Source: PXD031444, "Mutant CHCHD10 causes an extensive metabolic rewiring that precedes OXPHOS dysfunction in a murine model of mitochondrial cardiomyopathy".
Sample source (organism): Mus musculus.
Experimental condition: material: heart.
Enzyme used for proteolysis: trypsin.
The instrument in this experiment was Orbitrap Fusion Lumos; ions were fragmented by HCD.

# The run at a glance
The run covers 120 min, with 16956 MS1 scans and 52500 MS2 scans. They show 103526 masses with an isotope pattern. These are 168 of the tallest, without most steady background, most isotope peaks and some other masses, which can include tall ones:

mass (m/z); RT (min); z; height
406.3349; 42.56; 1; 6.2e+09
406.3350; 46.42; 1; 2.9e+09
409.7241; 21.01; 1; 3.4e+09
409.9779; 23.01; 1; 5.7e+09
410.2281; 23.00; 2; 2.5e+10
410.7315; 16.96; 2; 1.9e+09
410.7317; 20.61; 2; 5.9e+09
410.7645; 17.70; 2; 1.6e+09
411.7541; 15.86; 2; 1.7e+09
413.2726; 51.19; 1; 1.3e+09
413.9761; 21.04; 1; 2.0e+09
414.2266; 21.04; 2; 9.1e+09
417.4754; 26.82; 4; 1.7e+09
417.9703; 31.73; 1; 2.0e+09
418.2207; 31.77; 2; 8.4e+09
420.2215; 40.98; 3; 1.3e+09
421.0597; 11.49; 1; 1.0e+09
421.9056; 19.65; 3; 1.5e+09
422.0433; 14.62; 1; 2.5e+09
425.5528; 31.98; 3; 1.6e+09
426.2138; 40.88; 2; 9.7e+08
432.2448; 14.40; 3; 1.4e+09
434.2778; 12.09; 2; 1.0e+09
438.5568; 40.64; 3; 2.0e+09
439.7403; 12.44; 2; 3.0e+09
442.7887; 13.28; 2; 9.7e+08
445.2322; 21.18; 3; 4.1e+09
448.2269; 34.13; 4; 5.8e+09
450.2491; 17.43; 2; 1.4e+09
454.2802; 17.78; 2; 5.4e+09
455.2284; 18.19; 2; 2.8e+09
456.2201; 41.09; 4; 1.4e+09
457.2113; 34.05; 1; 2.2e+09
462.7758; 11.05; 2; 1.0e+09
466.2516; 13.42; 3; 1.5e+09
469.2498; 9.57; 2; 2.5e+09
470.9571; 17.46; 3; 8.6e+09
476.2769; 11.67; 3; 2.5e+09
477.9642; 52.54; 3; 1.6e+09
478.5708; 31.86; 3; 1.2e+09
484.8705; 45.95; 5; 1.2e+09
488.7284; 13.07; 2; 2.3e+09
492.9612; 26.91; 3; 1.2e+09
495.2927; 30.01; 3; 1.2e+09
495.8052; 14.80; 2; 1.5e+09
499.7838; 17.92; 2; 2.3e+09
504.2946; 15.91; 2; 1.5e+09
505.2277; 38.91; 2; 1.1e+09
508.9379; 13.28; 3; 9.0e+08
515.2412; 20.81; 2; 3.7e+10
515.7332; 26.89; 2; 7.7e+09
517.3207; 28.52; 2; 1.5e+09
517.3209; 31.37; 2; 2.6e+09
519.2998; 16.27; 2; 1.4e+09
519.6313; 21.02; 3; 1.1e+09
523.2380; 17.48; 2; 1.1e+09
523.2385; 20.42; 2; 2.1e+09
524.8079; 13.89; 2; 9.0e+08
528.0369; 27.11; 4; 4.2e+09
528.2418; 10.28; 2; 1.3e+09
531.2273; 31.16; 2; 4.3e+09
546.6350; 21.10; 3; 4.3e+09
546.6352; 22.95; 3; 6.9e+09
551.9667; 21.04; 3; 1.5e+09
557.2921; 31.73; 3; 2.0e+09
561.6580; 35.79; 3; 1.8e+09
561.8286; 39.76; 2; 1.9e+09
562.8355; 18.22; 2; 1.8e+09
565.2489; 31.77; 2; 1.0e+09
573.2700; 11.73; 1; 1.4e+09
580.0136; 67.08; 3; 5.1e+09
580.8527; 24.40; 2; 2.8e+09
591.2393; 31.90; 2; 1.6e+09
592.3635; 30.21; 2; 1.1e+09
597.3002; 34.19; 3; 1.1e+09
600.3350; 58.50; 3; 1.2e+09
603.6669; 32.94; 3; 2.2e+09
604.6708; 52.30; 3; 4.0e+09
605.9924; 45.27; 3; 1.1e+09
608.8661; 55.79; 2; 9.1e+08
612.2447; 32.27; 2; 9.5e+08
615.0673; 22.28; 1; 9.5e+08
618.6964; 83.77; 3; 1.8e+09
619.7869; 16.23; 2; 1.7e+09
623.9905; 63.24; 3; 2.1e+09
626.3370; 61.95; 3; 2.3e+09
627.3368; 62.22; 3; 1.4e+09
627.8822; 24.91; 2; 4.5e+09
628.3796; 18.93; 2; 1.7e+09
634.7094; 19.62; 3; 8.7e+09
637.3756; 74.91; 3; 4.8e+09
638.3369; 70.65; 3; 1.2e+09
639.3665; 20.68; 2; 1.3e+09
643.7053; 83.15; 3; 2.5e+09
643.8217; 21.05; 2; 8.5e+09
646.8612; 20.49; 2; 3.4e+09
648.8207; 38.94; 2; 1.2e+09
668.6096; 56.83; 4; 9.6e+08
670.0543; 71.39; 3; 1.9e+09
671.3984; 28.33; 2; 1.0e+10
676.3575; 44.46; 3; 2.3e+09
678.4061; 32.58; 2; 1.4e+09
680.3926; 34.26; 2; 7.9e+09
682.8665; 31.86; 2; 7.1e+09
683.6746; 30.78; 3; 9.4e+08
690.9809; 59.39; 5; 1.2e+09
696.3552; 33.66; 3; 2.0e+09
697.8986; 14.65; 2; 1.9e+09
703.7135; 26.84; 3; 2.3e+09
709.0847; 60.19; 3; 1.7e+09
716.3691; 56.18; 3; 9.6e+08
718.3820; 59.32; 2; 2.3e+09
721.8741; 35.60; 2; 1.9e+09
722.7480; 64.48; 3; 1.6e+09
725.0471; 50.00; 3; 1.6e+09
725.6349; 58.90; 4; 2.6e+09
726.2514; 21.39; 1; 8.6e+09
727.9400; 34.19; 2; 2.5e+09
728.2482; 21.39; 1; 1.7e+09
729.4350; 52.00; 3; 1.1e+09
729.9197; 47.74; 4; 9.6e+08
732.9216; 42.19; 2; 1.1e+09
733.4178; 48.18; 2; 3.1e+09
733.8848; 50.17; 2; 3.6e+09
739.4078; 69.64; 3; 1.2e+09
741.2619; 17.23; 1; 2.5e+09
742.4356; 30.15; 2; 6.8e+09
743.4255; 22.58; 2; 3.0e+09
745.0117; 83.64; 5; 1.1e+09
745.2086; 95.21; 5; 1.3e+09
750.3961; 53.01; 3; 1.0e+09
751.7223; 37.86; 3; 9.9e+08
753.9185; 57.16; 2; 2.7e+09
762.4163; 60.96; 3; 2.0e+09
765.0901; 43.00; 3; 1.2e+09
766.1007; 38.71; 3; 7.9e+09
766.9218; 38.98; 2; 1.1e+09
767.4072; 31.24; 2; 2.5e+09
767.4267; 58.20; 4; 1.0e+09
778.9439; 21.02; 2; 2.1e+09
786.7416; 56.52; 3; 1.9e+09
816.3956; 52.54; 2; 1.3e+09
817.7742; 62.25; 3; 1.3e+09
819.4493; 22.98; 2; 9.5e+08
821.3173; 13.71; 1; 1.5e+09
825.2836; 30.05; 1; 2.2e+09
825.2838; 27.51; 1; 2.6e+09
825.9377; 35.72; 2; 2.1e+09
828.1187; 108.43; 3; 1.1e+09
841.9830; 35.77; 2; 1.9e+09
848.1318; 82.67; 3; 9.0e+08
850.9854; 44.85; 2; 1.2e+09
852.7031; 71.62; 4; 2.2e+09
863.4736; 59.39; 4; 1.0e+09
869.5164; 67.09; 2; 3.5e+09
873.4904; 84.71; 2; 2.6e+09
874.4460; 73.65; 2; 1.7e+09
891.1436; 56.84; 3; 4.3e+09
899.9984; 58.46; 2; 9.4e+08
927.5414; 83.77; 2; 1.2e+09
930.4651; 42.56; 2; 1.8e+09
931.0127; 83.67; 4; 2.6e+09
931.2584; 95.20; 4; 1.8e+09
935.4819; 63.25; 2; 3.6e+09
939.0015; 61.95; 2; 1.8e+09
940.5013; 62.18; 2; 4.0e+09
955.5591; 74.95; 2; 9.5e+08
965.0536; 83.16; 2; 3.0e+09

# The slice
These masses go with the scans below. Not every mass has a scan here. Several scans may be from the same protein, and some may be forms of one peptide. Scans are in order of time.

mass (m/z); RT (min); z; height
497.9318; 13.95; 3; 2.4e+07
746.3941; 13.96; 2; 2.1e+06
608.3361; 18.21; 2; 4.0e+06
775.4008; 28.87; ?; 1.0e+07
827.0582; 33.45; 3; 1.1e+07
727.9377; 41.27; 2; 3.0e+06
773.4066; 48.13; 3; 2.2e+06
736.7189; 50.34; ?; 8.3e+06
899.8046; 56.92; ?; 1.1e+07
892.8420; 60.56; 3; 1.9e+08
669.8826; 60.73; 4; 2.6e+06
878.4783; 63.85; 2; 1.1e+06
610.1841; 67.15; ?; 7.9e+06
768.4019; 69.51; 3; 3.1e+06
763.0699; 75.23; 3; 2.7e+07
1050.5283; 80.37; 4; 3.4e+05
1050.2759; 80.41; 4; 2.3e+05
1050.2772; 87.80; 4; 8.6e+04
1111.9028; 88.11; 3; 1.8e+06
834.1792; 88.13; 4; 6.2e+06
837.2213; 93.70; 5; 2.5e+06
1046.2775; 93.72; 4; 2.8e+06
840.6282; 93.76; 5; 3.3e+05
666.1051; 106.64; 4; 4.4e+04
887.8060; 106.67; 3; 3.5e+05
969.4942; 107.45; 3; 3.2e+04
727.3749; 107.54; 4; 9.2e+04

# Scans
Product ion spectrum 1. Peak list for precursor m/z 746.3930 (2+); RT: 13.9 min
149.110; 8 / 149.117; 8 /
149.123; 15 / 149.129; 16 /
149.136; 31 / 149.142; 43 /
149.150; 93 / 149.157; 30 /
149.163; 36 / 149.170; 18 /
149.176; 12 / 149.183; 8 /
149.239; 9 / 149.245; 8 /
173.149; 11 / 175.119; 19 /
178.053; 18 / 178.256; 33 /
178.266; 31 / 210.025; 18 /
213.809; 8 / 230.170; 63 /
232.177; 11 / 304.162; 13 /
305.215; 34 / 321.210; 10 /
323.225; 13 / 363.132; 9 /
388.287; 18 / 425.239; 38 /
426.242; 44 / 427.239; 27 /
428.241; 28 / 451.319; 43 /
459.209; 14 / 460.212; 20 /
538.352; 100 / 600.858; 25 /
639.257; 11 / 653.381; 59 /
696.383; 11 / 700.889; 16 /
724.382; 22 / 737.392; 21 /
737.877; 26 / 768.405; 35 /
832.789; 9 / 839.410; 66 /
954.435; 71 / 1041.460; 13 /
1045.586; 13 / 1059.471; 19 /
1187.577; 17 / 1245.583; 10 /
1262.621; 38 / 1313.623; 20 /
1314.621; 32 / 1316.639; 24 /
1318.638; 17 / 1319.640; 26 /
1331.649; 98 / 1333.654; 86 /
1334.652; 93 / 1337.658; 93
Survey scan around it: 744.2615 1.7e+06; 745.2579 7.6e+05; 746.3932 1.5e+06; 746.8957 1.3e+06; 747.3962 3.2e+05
First choice: C(+57.02)MK(+304.21)DDSK(+304.21), secure
Marked peaks:
* 305.215 = whole tag
* 451.319 = y1
* 538.352 = y2
* 600.858 = y5(2+)
* 653.381 = y3
* 696.383 = a3
* 724.382 = b3
* 737.392 = prec-H2O(2+)
* 737.877 = prec-NH3(2+)
* 768.405 = y4
* 839.410 = b4
* 954.435 = b5
* 1041.460 = b6

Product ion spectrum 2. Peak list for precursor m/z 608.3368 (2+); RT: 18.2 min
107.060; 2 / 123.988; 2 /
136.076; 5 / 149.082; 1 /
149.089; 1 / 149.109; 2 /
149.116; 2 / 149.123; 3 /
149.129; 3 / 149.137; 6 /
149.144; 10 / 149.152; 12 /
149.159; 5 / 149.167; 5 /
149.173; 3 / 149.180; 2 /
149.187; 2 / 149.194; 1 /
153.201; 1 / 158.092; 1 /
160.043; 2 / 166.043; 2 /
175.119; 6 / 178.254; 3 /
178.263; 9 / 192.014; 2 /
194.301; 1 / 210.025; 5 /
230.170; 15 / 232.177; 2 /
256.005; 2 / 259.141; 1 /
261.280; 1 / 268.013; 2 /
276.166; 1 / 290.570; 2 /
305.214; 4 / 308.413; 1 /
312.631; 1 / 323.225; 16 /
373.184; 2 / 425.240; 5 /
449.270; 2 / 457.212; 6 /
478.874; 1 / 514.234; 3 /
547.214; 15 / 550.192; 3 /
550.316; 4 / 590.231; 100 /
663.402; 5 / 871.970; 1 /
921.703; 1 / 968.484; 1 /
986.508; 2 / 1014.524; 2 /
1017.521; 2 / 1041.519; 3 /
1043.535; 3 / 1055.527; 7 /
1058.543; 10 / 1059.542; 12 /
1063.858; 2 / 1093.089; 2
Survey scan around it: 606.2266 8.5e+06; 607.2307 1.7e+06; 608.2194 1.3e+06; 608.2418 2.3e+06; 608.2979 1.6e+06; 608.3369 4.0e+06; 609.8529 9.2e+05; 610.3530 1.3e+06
First choice: (+304.21)-GSTIYNTR, probable
Marked peaks:
* 136.076 = imm Y
* 158.092 = y1-NH3
* 175.119 = y1
* 259.141 = y2-NH3
* 276.166 = y2
* 305.214 = whole tag
* 373.184 = y3-NH3
* 449.270 = b2
* 550.316 = b3
* 663.402 = b4

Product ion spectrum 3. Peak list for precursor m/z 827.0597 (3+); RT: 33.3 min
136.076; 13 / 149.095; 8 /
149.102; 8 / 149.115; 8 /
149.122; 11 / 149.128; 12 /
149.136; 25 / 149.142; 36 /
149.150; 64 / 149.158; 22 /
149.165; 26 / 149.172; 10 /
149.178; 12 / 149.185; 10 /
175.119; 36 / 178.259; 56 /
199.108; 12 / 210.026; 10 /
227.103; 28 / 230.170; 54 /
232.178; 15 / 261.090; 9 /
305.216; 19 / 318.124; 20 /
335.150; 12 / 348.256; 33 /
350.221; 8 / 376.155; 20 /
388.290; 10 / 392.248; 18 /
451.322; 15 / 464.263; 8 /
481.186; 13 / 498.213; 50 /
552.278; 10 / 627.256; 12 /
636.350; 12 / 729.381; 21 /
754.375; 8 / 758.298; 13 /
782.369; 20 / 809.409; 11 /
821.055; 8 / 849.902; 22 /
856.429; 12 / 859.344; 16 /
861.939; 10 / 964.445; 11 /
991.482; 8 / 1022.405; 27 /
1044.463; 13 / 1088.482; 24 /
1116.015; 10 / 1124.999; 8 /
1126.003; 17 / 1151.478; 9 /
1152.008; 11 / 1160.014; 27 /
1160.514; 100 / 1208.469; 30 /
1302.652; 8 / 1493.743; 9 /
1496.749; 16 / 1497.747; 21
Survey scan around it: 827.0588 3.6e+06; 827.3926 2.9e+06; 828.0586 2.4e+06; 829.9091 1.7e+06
First choice: (+304.21)-SC(+57.02)TEGK(+304.21)GEYTMEYC(+57.02)R, secure
Marked peaks:
* 136.076 = imm Y
* 175.119 = y1
* 305.216 = whole tag
* 318.124 = y2-NH3
* 335.150 = y2
* 392.248 = b1
* 481.186 = y3-NH3
* 498.213 = y3
* 552.278 = b2
* 627.256 = y4
* 636.350 = b6(2+)
* 729.381 = b8(2+)
* 754.375 = a4
* 758.298 = y5
* 782.369 = b4
* 821.055 = prec-H2O(3+)
* 859.344 = y6
* 964.445 = y13(2+)
* 991.482 = b12(2+)
* 1022.405 = y7
* 1044.463 = y14(2+)
* 1208.469 = y9

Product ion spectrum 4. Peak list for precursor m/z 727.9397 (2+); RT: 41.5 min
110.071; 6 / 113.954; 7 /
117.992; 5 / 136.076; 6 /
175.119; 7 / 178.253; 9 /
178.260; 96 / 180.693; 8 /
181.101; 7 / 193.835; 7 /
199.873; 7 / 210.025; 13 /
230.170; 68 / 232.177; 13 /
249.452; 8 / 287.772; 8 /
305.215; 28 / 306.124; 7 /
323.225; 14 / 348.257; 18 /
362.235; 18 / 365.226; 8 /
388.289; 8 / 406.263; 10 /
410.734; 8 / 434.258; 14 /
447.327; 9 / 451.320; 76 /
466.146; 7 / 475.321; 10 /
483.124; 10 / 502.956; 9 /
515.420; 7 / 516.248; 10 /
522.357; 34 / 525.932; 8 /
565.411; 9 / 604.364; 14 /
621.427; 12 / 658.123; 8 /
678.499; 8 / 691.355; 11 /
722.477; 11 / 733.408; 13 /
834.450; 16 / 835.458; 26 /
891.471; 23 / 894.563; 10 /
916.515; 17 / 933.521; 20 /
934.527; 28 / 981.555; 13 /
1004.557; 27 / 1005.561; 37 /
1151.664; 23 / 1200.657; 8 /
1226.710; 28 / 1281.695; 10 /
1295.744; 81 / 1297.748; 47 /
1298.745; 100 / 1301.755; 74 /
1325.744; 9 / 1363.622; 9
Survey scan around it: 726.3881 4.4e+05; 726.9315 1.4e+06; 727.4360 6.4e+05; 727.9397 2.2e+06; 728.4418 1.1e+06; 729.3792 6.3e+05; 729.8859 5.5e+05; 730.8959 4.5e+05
First choice: (+304.21)-GLEETVAK(+304.21), secure
Marked peaks:
* 305.215 = whole tag
* 362.235 = b1
* 447.327 = a2
* 451.320 = y1
* 475.321 = b2
* 522.357 = y2
* 604.364 = b3
* 621.427 = y3
* 722.477 = y4
* 733.408 = b4
* 834.450 = b5
* 933.521 = b6
* 1004.557 = b7

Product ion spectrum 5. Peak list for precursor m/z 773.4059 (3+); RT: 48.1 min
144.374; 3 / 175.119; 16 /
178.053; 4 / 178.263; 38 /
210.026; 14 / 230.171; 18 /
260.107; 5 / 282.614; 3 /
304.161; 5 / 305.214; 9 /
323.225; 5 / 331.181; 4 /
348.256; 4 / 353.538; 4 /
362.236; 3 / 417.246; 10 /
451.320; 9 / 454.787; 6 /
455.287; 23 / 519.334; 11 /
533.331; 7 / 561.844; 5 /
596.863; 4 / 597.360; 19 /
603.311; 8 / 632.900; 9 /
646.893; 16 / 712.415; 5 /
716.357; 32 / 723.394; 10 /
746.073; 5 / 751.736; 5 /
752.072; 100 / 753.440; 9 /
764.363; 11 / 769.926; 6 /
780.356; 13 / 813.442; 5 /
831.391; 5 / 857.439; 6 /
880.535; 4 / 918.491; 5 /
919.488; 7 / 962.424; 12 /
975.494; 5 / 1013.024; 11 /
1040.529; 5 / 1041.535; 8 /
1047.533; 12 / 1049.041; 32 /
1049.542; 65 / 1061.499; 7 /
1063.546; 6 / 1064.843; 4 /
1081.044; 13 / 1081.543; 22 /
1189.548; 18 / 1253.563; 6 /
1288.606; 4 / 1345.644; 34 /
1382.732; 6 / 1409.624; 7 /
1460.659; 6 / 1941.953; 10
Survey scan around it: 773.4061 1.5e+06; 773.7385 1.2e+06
First choice: (+304.21)-GK(+304.21)DGVGAVMDSM(+15.99)ELER, secure
Marked peaks:
* 175.119 = y1
* 304.161 = y2
* 305.214 = whole tag
* 362.236 = b1
* 417.246 = y3
* 455.287 = b3(2+)
* 533.331 = b5(2+)
* 561.844 = b6(2+)
* 597.360 = b7(2+)
* 646.893 = b8(2+)
* 712.415 = b9(2+)
* 716.357 = y6-CH4SO
* 752.072 = prec-CH4SO(3+)
* 769.926 = b10(2+)
* 780.356 = y6
* 813.442 = b11(2+)
* 962.424 = y8-CH4SO
* 1061.499 = y9-CH4SO
* 1063.546 = b15-H2O(2+)
* 1189.548 = y11-CH4SO
* 1253.563 = y11
* 1345.644 = y13-CH4SO
* 1409.624 = y13
* 1460.659 = y14-CH4SO

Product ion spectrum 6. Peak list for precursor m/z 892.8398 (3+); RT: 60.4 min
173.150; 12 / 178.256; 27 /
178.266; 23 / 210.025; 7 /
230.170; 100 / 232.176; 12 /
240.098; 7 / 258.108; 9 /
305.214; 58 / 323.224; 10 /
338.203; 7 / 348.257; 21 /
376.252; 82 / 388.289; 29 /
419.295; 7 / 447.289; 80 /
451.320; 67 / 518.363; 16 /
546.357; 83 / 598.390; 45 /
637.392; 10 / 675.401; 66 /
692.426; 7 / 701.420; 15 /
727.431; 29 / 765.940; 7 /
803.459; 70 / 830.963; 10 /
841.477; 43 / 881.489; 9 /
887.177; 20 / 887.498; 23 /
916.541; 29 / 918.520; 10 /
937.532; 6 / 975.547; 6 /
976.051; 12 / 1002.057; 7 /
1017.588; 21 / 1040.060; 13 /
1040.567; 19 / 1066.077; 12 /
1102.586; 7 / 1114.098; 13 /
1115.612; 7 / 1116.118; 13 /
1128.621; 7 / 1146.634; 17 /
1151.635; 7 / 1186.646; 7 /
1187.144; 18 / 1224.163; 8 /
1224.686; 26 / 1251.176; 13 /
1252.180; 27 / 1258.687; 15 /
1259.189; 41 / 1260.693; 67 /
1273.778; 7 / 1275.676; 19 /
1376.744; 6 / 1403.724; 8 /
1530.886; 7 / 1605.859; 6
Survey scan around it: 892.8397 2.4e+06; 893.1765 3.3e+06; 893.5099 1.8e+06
First choice: (+304.21)-AAVEQLTEEQK(+304.21)NEFK(+304.21), secure
Marked peaks:
* 240.098 = internal EQ-H2O
* 258.108 = internal EQ
* 305.214 = whole tag
* 348.257 = a1
* 376.252 = b1
* 419.295 = a2
* 447.289 = b2
* 451.320 = y1
* 518.363 = a3
* 546.357 = b3
* 598.390 = y2
* 637.392 = y5(2+)
* 675.401 = b4
* 701.420 = y6(2+)
* 727.431 = y3
* 765.940 = y7(2+)
* 803.459 = b5
* 841.477 = y4
* 916.541 = b6
* 918.520 = b11(2+)
* 937.532 = y10(2+)
* 975.547 = b12(2+)
* 976.051 = b12(2+) iso1
* 1017.588 = b7
* 1040.060 = b13(2+)
* 1040.567 = b13(2+) iso1
* 1066.077 = y12(2+)
* 1115.612 = y13(2+)
* 1116.118 = y13(2+) iso1
* 1128.621 = b8-H2O
* 1146.634 = b8
* 1273.778 = y5
* 1275.676 = b9
* 1403.724 = b10
* 1530.886 = y7

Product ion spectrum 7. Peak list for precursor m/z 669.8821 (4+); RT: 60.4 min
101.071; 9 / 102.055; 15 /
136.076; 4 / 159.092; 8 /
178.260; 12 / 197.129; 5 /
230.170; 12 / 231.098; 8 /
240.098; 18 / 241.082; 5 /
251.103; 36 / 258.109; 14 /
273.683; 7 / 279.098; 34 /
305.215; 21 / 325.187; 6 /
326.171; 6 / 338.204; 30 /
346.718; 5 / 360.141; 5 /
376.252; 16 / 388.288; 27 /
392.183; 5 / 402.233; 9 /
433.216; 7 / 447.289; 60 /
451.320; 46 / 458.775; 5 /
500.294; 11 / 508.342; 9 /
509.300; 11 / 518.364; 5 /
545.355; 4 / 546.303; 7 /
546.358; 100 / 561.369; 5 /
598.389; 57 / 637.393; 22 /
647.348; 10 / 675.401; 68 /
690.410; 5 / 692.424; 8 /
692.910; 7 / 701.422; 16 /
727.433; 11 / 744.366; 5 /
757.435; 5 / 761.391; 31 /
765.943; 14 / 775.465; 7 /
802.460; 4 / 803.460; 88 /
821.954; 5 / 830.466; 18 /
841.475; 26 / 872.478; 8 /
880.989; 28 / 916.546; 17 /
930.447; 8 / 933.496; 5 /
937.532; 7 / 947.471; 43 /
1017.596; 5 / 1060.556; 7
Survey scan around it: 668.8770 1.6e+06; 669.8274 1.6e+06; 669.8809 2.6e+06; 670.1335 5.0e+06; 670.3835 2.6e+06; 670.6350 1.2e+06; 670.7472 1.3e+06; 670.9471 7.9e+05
Same neutral mass as scan 6, at another charge and at about the same time. The peaks in common include scan 6's y1, y2, y3, y4, y5(2+), y6(2+), y7(2+) and y10(2+).
First choice: (+304.21)-AAVEQLTEEQK(+304.21)NEFK(+304.21), secure
Marked peaks:
* 101.071 = imm Q
* 102.055 = imm E
* 231.098 = internal TE
* 240.098 = internal EQ-H2O
* 258.109 = internal EQ
* 305.215 = whole tag
* 360.141 = internal TEE
* 376.252 = b1
* 447.289 = b2
* 451.320 = y1
* 518.364 = a3
* 546.358 = b3
* 561.369 = internal QK(+304.21)
* 598.389 = y2
* 637.393 = y5(2+)
* 675.401 = b4
* 690.410 = internal EQK(+304.21)
* 692.424 = y6-H2O(2+)
* 692.910 = y6-NH3(2+)
* 701.422 = y6(2+)
* 727.433 = y3
* 757.435 = y7-NH3(2+)
* 765.943 = y7(2+)
* 775.465 = a5
* 803.460 = b5
* 821.954 = y8-NH3(2+)
* 830.466 = y8(2+)
* 841.475 = y4
* 872.478 = y9-NH3(2+)
* 880.989 = y9(2+)
* 916.546 = b6
* 937.532 = y10(2+)
* 1017.596 = b7

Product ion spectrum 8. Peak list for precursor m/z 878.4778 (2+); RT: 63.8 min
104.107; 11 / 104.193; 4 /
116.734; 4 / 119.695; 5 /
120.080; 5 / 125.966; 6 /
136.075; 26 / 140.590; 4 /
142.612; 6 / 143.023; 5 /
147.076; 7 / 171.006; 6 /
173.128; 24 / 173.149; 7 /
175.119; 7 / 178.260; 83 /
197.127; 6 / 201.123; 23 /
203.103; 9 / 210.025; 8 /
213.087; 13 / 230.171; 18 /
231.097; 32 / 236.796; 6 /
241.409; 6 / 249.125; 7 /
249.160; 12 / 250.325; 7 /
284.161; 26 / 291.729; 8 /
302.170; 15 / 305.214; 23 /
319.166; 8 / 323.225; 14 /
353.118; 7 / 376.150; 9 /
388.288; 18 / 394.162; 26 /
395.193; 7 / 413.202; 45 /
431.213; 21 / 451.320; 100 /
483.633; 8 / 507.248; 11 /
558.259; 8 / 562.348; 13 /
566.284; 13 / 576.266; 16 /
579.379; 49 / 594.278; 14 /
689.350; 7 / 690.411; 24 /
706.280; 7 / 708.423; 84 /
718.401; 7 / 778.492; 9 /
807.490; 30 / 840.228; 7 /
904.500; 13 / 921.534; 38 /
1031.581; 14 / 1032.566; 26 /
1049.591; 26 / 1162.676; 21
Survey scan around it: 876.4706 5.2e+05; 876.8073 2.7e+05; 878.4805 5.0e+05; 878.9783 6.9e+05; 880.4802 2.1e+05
First choice: SLTEYLQNVEQK(+304.21), secure
Marked peaks:
* 136.075 = imm Y
* 173.128 = a2
* 201.123 = b2
* 203.103 = internal TE-CO
* 213.087 = internal TE-H2O
* 231.097 = internal TE
* 284.161 = b3-H2O
* 302.170 = b3
* 305.214 = whole tag
* 376.150 = internal TEY-H2O
* 394.162 = internal TEY
* 413.202 = b4-H2O
* 431.213 = b4
* 451.320 = y1
* 507.248 = internal LTEY
* 562.348 = y2-NH3
* 566.284 = a5
* 576.266 = b5-H2O
* 579.379 = y2
* 594.278 = b5
* 689.350 = b6-H2O
* 690.411 = y3-H2O
* 708.423 = y3
* 807.490 = y4
* 904.500 = y5-NH3
* 921.534 = y5
* 1031.581 = y6-H2O
* 1032.566 = y6-NH3
* 1049.591 = y6
* 1162.676 = y7

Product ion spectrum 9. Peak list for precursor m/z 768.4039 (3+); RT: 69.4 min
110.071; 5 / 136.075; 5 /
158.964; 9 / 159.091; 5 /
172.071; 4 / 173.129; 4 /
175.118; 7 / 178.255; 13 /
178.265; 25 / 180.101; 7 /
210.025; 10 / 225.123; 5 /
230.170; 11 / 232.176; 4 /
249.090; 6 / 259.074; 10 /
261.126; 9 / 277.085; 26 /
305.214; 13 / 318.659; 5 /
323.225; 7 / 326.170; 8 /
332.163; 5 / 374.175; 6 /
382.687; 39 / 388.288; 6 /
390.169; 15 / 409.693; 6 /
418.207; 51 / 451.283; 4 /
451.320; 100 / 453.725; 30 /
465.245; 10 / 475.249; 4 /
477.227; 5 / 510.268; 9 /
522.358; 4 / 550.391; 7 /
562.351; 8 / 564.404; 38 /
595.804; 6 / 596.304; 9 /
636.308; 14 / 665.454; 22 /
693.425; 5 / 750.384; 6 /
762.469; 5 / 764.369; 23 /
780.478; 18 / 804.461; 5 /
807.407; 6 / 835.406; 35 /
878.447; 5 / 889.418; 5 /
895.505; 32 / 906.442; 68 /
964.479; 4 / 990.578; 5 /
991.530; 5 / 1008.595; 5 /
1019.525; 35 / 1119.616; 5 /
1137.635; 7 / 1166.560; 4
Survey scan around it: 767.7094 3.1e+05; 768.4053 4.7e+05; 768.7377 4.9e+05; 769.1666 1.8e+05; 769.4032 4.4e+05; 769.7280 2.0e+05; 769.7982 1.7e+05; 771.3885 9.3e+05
First choice: (+304.21)-C(+57.02)GNQAAIM(+15.99)ELDDTLK(+304.21), secure
Marked peaks:
* 172.071 = internal GN
* 249.090 = internal M(+15.99)E-CO
* 259.074 = internal M(+15.99)E-H2O
* 261.126 = internal IM(+15.99)
* 277.085 = internal M(+15.99)E
* 305.214 = whole tag
* 332.163 = internal AIM(+15.99)
* 390.169 = internal IM(+15.99)E
* 451.320 = y1
* 465.245 = b1
* 564.404 = y2
* 636.308 = b3
* 665.454 = y3
* 762.469 = y4-H2O
* 764.369 = b4
* 780.478 = y4
* 807.407 = a5
* 835.406 = b5
* 878.447 = a6
* 889.418 = b6-NH3
* 895.505 = y5
* 906.442 = b6
* 990.578 = y6-H2O
* 991.530 = a7
* 1008.595 = y6
* 1019.525 = b7
* 1119.616 = y7-H2O
* 1137.635 = y7
* 1166.560 = b8

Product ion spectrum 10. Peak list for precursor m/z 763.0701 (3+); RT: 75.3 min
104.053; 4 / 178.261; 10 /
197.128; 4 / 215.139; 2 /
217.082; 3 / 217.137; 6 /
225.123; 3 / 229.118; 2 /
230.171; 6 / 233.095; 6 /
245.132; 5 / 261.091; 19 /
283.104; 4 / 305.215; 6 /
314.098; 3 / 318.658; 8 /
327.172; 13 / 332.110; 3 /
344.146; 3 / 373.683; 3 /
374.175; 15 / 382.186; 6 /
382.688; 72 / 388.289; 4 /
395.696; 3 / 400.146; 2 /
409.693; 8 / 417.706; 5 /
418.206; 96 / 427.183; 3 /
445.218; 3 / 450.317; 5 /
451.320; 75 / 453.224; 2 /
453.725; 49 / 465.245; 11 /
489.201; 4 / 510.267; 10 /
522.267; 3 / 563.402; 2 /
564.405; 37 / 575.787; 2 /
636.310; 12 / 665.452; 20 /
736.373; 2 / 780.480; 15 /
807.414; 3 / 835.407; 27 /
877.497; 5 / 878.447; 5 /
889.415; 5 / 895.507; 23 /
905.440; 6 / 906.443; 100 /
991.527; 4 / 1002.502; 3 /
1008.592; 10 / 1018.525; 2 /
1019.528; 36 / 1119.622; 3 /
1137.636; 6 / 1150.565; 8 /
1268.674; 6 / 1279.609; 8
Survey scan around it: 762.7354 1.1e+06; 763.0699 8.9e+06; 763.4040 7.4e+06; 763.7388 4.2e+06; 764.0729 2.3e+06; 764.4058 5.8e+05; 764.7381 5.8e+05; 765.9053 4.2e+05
Against scan 9, this peptide measures about 16.00 Da lighter. The peaks in common include that scan's b7, y1, y2, y3, y4, y5, y6 and y7. Shifted by that mass: that scan's b8 to 1150.565.
First choice: (+304.21)-C(+57.02)GNQAAIMELDDTLK(+304.21), secure
Marked peaks:
* 104.053 = imm M
* 197.128 = internal TL-H2O
* 215.139 = internal TL
* 217.082 = internal DT
* 217.137 = internal IM-CO
* 229.118 = internal LD
* 233.095 = internal ME-CO
* 245.132 = internal IM
* 261.091 = internal ME
* 305.215 = whole tag
* 314.098 = internal DDT-H2O
* 332.110 = internal DDT
* 344.146 = internal LDD
* 374.175 = internal IME
* 451.320 = y1
* 465.245 = b1
* 489.201 = internal MELD
* 522.267 = b2
* 564.405 = y2
* 636.310 = b3
* 665.452 = y3
* 780.480 = y4
* 807.414 = a5
* 835.407 = b5
* 877.497 = y5-H2O
* 878.447 = a6
* 889.415 = b6-NH3
* 895.507 = y5
* 906.443 = b6
* 991.527 = a7
* 1002.502 = b7-NH3
* 1008.592 = y6
* 1019.528 = b7
* 1119.622 = y7-H2O
* 1137.636 = y7
* 1150.565 = b8
* 1268.674 = y8
* 1279.609 = b9

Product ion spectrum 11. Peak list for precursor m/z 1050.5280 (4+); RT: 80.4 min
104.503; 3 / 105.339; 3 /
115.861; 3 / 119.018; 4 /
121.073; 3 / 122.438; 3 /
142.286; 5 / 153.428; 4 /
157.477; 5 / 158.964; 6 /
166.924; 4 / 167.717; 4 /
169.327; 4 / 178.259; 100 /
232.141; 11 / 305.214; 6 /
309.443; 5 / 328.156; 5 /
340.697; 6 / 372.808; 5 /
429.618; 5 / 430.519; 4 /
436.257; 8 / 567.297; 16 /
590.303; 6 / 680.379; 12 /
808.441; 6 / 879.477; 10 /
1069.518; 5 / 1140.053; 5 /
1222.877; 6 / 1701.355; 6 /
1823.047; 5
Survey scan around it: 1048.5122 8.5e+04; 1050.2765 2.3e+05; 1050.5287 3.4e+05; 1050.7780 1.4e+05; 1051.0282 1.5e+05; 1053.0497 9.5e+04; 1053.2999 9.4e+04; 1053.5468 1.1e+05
First choice: (+304.21)-MMLQATGETITEDDIEELM(+15.99)K(+304.21)DGDK(+304.21)NNDGR picked at isotope +1, probable
Marked peaks:
* 232.141 = y2
* 305.214 = whole tag
* 436.257 = b1
* 567.297 = b2
* 590.303 = y8(2+)
* 680.379 = b3
* 808.441 = b4
* 879.477 = b5

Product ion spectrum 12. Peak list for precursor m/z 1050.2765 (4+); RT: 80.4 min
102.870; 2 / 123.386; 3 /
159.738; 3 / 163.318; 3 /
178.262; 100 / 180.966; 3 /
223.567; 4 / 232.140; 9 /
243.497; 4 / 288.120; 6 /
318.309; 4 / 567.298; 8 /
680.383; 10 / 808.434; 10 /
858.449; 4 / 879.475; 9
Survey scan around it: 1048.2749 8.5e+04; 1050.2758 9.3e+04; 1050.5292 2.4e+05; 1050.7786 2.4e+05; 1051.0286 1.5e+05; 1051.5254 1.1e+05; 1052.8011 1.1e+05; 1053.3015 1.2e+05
First choice: (+304.21)-MMLQATGETITEDDIEELM(+15.99)K(+304.21)DGDK(+304.21)NNDGR, uncertain
Marked peaks:
* 232.140 = y2
* 288.120 = internal TGE
* 567.298 = b2
* 680.383 = b3
* 808.434 = b4
* 879.475 = b5

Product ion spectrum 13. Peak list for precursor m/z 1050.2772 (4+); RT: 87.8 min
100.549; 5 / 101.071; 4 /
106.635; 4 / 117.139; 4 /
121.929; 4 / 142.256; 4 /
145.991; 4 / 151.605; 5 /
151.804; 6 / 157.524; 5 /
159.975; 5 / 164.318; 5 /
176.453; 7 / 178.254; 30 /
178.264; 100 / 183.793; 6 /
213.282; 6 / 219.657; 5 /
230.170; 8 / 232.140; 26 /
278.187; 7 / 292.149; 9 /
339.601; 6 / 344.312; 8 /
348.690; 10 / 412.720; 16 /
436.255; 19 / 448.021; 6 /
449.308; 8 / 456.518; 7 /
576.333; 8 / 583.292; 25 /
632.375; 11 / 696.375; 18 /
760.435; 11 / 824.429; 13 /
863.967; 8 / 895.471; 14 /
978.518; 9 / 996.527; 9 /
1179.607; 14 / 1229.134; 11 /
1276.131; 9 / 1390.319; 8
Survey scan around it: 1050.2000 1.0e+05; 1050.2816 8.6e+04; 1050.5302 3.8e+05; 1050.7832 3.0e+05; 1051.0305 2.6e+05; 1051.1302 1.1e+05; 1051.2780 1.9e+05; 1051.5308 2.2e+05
First choice: (+304.21)-MM(+15.99)LQATGETITEDDIEELMK(+304.21)DGDK(+304.21)NNDGR, probable
Marked peaks:
* 101.071 = imm Q
* 232.140 = y2
* 436.255 = b1
* 583.292 = b2
* 632.375 = b3-CH4SO
* 696.375 = b3
* 760.435 = b4-CH4SO
* 824.429 = b4
* 863.967 = y10(2+)
* 895.471 = b5
* 978.518 = b6-H2O
* 996.527 = b6
* 1179.607 = y8
* 1229.134 = y16(2+)

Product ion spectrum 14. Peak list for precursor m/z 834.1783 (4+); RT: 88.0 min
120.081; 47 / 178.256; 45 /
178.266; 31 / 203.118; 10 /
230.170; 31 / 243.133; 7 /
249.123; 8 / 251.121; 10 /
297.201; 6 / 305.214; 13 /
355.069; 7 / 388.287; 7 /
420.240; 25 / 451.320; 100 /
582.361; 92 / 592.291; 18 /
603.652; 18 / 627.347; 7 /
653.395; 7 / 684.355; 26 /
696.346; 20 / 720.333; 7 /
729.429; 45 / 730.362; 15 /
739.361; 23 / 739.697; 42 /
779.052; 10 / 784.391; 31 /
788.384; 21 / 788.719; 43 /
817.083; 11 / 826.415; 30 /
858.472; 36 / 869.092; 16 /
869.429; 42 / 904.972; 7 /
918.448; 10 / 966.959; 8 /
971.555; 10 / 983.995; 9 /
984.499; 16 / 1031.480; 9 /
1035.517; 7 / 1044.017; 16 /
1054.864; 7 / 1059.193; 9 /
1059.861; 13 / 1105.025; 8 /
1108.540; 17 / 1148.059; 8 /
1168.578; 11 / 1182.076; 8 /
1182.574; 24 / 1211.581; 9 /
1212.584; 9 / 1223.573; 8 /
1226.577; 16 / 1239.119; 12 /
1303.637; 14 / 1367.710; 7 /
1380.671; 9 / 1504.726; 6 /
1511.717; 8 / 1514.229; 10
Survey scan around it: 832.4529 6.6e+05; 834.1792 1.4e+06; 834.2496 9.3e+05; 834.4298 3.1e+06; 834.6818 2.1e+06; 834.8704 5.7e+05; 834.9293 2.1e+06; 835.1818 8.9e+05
First choice: (+304.21)-DGDK(+304.21)NNDGRIDYDEFLEFMK(+304.21), secure
Marked peaks:
* 120.081 = imm F
* 243.133 = internal LE
* 305.214 = whole tag
* 420.240 = b1
* 451.320 = y1
* 582.361 = y2
* 592.291 = b3
* 603.652 = b11(3+)
* 684.355 = b7(2+)
* 696.346 = b13(3+)
* 729.429 = y3
* 739.361 = b14(3+)
* 739.697 = b14(3+) iso1
* 788.384 = b15(3+)
* 788.719 = b15(3+) iso1
* 858.472 = y4
* 869.092 = b17(3+)
* 869.429 = b17(3+) iso1
* 904.972 = b11(2+)
* 971.555 = y5
* 983.995 = y13(2+)
* 984.499 = y13(2+) iso1
* 1044.017 = b13(2+)
* 1108.540 = b14(2+)
* 1182.076 = b15(2+)
* 1367.710 = b7

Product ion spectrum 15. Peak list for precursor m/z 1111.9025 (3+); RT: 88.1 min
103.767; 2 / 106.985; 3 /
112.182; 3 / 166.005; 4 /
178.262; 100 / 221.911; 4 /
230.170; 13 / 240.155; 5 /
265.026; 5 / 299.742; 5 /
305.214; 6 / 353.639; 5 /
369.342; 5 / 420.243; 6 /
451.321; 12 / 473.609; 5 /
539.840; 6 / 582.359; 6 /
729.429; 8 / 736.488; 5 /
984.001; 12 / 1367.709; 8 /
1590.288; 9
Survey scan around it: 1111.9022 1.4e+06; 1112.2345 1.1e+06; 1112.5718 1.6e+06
Same neutral mass as scan 14, at another charge and at about the same time. Recurring here: scan 14's b1, b7, y1, y2, y3 and y13(2+).
First choice: (+304.21)-DGDK(+304.21)NNDGRIDYDEFLEFMK(+304.21), probable
Marked peaks:
* 305.214 = whole tag
* 420.243 = b1
* 451.321 = y1
* 582.359 = y2
* 729.429 = y3
* 984.001 = y13(2+)
* 1367.709 = b7

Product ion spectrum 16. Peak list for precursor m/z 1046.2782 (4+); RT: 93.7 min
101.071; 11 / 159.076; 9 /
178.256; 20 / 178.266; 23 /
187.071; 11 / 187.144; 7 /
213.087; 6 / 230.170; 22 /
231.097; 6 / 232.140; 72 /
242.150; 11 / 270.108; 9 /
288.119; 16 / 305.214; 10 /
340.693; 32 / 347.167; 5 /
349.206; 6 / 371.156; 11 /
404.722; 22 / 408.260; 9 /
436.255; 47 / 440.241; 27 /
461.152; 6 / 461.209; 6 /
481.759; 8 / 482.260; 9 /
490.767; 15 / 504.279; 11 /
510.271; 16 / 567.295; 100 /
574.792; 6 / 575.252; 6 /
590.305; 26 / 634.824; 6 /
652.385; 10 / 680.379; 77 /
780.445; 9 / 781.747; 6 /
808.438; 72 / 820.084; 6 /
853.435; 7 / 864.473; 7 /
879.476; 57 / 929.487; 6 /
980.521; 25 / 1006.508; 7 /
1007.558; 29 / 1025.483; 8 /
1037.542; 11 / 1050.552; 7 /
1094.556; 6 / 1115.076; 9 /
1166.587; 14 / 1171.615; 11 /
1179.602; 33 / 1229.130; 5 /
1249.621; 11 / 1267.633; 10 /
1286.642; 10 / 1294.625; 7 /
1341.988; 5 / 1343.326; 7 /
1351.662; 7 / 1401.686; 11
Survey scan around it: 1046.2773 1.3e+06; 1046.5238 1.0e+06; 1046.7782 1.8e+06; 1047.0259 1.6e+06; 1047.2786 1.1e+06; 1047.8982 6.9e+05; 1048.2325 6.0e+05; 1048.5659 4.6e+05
Compared with scan 13, the neutral mass is about 16.00 Da lighter. Recurring here: scan 13's b1, y2, y8 and y16(2+). Shifted by that mass: scan 13's b2 to 567.295, b3 to 680.379, b4 to 808.438, b5 to 879.476, b6 to 980.521.
First choice: (+304.21)-MMLQATGETITEDDIEELMK(+304.21)DGDK(+304.21)NNDGR, secure
Marked peaks:
* 101.071 = imm Q
* 159.076 = internal TG
* 187.071 = internal GE
* 213.087 = internal ET-H2O
* 231.097 = internal ET
* 232.140 = y2
* 242.150 = internal LQ
* 270.108 = internal TGE-H2O
* 288.119 = internal TGE
* 305.214 = whole tag
* 347.167 = y3
* 408.260 = a1
* 436.255 = b1
* 461.152 = internal TEDD
* 461.209 = y4
* 504.279 = y6(2+)
* 567.295 = b2
* 575.252 = y5
* 590.305 = y8(2+)
* 652.385 = a3
* 680.379 = b3
* 780.445 = a4
* 808.438 = b4
* 879.476 = b5
* 929.487 = y11(2+)
* 980.521 = b6
* 1007.558 = y6
* 1037.542 = b7
* 1050.552 = y13(2+)
* 1115.076 = y14(2+)
* 1166.587 = b8
* 1171.615 = y15(2+)
* 1179.602 = y8
* 1229.130 = y16(2+)
* 1249.621 = y28(3+)
* 1267.633 = b9
* 1286.642 = y17(2+)
* 1294.625 = y9
* 1401.686 = y19(2+)

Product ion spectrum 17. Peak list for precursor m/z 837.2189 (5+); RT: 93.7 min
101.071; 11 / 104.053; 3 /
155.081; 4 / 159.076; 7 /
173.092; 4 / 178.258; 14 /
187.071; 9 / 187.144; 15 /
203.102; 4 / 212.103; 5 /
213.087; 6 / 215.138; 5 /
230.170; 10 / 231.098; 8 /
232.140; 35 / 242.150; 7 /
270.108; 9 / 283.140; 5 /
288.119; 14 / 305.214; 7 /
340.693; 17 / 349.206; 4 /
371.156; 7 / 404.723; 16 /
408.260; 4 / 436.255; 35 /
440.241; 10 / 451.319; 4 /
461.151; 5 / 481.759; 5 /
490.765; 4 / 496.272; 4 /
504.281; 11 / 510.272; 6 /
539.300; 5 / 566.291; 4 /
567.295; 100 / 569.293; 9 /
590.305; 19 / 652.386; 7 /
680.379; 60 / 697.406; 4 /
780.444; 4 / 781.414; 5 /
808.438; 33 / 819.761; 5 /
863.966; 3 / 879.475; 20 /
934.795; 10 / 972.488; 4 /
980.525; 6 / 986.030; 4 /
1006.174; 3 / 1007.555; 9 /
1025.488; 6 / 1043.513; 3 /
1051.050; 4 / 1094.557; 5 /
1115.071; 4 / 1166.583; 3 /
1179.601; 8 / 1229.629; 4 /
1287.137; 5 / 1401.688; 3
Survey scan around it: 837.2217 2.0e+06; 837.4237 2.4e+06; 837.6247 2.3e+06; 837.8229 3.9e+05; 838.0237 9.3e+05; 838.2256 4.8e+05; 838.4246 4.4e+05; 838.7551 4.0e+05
Same neutral mass as scan 16, at another charge and at about the same time. Shared peaks include that scan's b8, y2, y6, y6(2+), y8, y8(2+), y14(2+) and y19(2+).
First choice: (+304.21)-MMLQATGETITEDDIEELMK(+304.21)DGDK(+304.21)NNDGR, probable
Marked peaks:
* 101.071 = imm Q
* 104.053 = imm M
* 155.081 = internal AT-H2O
* 159.076 = internal TG
* 173.092 = internal AT
* 187.071 = internal GE
* 187.144 = internal TI-CO
* 203.102 = internal ET-CO
* 213.087 = internal ET-H2O
* 215.138 = internal TI
* 231.098 = internal ET
* 232.140 = y2
* 242.150 = internal LQ
* 270.108 = internal TGE-H2O
* 288.119 = internal TGE
* 305.214 = whole tag
* 408.260 = a1
* 436.255 = b1
* 461.151 = internal TEDD
* 504.281 = y6(2+)
* 539.300 = a2
* 567.295 = b2
* 590.305 = y8(2+)
* 652.386 = a3
* 680.379 = b3
* 780.444 = a4
* 781.414 = y15(3+)
* 808.438 = b4
* 819.761 = y16(3+)
* 863.966 = y10(2+)
* 879.475 = b5
* 934.795 = y19(3+)
* 972.488 = y20(3+)
* 980.525 = b6
* 986.030 = y12(2+)
* 1006.174 = y21(3+)
* 1007.555 = y6
* 1115.071 = y14(2+)
* 1166.583 = b8
* 1179.601 = y8
* 1401.688 = y19(2+)

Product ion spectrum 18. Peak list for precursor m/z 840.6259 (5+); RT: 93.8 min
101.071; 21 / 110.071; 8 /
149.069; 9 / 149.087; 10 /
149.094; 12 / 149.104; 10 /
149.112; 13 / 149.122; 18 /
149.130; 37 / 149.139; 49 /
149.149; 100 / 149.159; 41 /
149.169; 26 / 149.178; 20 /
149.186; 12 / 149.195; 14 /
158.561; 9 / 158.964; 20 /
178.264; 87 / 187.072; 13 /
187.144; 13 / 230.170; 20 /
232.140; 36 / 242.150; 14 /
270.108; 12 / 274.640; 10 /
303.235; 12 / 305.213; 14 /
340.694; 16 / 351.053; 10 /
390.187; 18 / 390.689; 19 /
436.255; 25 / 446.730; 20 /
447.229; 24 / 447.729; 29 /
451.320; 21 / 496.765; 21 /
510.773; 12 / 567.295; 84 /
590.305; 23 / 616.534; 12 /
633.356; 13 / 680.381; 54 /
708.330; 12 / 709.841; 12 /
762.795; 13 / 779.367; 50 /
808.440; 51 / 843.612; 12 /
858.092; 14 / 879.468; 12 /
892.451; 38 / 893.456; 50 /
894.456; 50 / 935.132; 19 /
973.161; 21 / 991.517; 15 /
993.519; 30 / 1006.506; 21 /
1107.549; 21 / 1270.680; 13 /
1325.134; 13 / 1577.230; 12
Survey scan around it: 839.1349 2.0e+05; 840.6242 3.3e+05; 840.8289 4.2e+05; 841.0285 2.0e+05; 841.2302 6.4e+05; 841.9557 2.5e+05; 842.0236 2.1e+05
First choice: (+304.21)-MMLQATGETITEDDIEELM(+15.99)K(+304.21)DGDK(+304.21)NNDGR picked at isotope +1, probable
Marked peaks:
* 101.071 = imm Q
* 232.140 = y2
* 305.213 = whole tag
* 436.255 = b1
* 567.295 = b2
* 590.305 = y8(2+)
* 680.381 = b3
* 808.440 = b4
* 879.468 = b5

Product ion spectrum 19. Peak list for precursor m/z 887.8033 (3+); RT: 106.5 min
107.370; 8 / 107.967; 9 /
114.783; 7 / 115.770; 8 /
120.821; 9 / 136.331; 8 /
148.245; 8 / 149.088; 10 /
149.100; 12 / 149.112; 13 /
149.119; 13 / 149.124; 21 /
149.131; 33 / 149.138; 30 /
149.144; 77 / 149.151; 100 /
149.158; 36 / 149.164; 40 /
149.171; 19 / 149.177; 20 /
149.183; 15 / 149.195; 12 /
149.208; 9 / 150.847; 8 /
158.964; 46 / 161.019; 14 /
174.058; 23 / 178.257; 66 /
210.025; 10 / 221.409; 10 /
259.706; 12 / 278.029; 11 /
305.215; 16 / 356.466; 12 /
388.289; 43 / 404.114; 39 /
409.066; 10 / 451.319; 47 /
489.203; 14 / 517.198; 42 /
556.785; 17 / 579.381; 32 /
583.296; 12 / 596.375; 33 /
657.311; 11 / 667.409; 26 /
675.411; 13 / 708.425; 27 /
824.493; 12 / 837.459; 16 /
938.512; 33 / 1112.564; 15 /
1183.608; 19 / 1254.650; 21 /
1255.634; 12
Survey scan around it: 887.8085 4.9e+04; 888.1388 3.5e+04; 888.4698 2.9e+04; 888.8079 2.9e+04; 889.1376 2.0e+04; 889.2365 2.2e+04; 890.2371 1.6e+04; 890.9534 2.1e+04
First choice: (+42.01)-MDDIYK(+304.21)AAVEQLTEEQK(+304.21), secure
Marked peaks:
* 174.058 = b1
* 305.215 = whole tag
* 404.114 = b3
* 451.319 = y1
* 489.203 = a4
* 517.198 = b4
* 556.785 = b6(2+)
* 579.381 = y2
* 583.296 = b7-H2O(2+)
* 667.409 = internal YK(+304.21)A
* 708.425 = y3
* 837.459 = y4
* 938.512 = y5
* 1112.564 = b6
* 1183.608 = b7
* 1254.650 = b8

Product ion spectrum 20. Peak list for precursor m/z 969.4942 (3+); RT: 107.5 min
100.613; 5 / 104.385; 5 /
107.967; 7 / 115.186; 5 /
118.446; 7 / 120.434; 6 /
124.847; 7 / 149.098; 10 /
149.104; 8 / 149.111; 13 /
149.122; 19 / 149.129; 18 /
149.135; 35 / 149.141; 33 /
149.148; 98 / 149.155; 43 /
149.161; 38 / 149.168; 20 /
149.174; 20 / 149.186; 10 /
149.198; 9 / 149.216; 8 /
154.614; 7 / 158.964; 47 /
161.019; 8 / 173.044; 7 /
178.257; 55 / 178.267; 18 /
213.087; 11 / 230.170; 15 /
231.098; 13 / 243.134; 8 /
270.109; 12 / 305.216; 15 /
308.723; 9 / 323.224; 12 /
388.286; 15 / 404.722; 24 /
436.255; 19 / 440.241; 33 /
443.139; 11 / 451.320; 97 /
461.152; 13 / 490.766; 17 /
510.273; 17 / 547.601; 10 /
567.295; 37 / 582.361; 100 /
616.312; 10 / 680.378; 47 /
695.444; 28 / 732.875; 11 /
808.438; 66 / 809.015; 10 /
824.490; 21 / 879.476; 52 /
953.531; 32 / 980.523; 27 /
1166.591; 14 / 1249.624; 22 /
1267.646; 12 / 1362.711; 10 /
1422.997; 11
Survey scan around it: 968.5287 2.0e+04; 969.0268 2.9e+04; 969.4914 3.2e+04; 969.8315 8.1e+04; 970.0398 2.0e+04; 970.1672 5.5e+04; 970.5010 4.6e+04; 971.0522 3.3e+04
Compared with scan 17, this peptide measures about 1275.60 Da lighter. Recurring here: scan 17's b1, b2, b3, b4, b5, b6 and b8.
First choice: (+304.21)-MMLQATGETITEDDIEELMK(+304.21), secure
Marked peaks:
* 213.087 = internal ET-H2O
* 231.098 = internal ET
* 243.134 = internal IE
* 305.216 = whole tag
* 436.255 = b1
* 451.320 = y1
* 461.152 = internal TEDD
* 567.295 = b2
* 582.361 = y2
* 680.378 = b3
* 695.444 = y3
* 808.438 = b4
* 824.490 = y4
* 879.476 = b5
* 953.531 = y5
* 980.523 = b6
* 1166.591 = b8
* 1249.624 = b9-H2O
* 1267.646 = b9
* 1362.711 = b10-H2O

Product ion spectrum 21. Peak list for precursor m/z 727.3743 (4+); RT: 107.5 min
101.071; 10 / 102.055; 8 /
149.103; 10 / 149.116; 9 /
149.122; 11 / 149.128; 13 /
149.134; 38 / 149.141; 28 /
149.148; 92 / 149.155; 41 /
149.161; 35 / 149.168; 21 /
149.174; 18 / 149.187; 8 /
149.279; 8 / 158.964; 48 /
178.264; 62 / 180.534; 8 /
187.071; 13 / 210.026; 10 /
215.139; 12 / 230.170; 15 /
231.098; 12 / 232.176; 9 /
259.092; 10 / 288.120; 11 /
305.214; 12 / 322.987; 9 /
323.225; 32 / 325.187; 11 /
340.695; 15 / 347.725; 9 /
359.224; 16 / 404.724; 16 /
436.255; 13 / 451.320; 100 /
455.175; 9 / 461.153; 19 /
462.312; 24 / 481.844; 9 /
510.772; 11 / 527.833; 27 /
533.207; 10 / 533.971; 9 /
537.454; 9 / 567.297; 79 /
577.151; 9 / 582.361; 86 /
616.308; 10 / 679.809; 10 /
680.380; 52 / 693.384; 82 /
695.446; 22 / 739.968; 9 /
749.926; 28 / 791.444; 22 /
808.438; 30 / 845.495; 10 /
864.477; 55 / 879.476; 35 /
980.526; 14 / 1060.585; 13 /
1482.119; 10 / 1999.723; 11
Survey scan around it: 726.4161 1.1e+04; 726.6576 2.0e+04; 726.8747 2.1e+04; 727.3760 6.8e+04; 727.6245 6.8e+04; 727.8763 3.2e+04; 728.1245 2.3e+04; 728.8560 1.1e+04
The same neutral mass as scan 20, at another charge and at about the same time. Recurring here: that scan's b2, b3, b4, b5, b6, y1, y2 and y3.
First choice: (+304.21)-MMLQATGETITEDDIEELMK(+304.21), probable
Marked peaks:
* 101.071 = imm Q
* 102.055 = imm E
* 288.120 = internal TGE
* 305.214 = whole tag
* 436.255 = b1
* 451.320 = y1
* 461.153 = internal TEDD
* 567.297 = b2
* 582.361 = y2
* 680.380 = b3
* 695.446 = y3
* 808.438 = b4
* 879.476 = b5
* 980.526 = b6

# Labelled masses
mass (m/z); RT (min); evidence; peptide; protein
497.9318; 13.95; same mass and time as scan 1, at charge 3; C(+57.02)MK(+304.21)DDSK(+304.21); Tnnc1
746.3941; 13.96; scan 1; C(+57.02)MK(+304.21)DDSK(+304.21); Tnnc1
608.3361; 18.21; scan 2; (+304.21)-GSTIYNTR; Gfm1
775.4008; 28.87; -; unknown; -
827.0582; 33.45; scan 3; (+304.21)-SC(+57.02)TEGK(+304.21)GEYTMEYC(+57.02)R; Gfm1
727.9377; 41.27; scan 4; (+304.21)-GLEETVAK(+304.21); Kif5b
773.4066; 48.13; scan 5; (+304.21)-GK(+304.21)DGVGAVMDSM(+15.99)ELER; Gfm1
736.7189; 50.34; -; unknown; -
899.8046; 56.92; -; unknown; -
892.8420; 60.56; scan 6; (+304.21)-AAVEQLTEEQK(+304.21)NEFK(+304.21); Tnnc1
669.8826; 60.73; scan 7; (+304.21)-AAVEQLTEEQK(+304.21)NEFK(+304.21); Tnnc1
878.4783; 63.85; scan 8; SLTEYLQNVEQK(+304.21); Kif5b
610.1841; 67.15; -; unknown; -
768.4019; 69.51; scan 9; (+304.21)-C(+57.02)GNQAAIM(+15.99)ELDDTLK(+304.21); Ppp2ca (or a close relative)
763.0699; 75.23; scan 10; (+304.21)-C(+57.02)GNQAAIMELDDTLK(+304.21); Ppp2ca (or a close relative)
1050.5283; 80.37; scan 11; (+304.21)-MMLQATGETITEDDIEELM(+15.99)K(+304.21)DGDK(+304.21)NNDGR picked at isotope +1; Tnnc1
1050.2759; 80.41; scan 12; (+304.21)-MMLQATGETITEDDIEELM(+15.99)K(+304.21)DGDK(+304.21)NNDGR (uncertain); Tnnc1, if the peptide is right
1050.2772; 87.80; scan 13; (+304.21)-MM(+15.99)LQATGETITEDDIEELMK(+304.21)DGDK(+304.21)NNDGR; Tnnc1
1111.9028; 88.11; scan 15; (+304.21)-DGDK(+304.21)NNDGRIDYDEFLEFMK(+304.21); Tnnc1
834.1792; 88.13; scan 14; (+304.21)-DGDK(+304.21)NNDGRIDYDEFLEFMK(+304.21); Tnnc1
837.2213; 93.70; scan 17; (+304.21)-MMLQATGETITEDDIEELMK(+304.21)DGDK(+304.21)NNDGR; Tnnc1
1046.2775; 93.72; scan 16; (+304.21)-MMLQATGETITEDDIEELMK(+304.21)DGDK(+304.21)NNDGR; Tnnc1
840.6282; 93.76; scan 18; (+304.21)-MMLQATGETITEDDIEELM(+15.99)K(+304.21)DGDK(+304.21)NNDGR picked at isotope +1; Tnnc1
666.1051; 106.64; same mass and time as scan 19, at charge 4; (+42.01)-MDDIYK(+304.21)AAVEQLTEEQK(+304.21); Tnnc1
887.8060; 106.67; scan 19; (+42.01)-MDDIYK(+304.21)AAVEQLTEEQK(+304.21); Tnnc1
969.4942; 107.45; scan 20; (+304.21)-MMLQATGETITEDDIEELMK(+304.21); Tnnc1
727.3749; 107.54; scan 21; (+304.21)-MMLQATGETITEDDIEELMK(+304.21); Tnnc1

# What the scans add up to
- Scans 1, 6, 7, 11, 13, 14, 15, 16, 17, 18, 19, 20 and 21: 6 peptides of Troponin C, slow skeletal and cardiac muscles (Tnnc1, P19123). These scans cover residues 1-21, 84-90 and 119-158 of its 161 residues. Scan 12 may belong here too.
- Scans 2, 3 and 5: 3 peptides of Elongation factor G, mitochondrial (Gfm1, Q8K0D5). These scans cover residues 82-97, 381-388 and 705-719 of its 751 residues.
- Scans 4 and 8: 2 peptides of Kinesin-1 heavy chain (Kif5b, Q61768). These scans cover residues 645-656 and 784-791 of its 963 residues.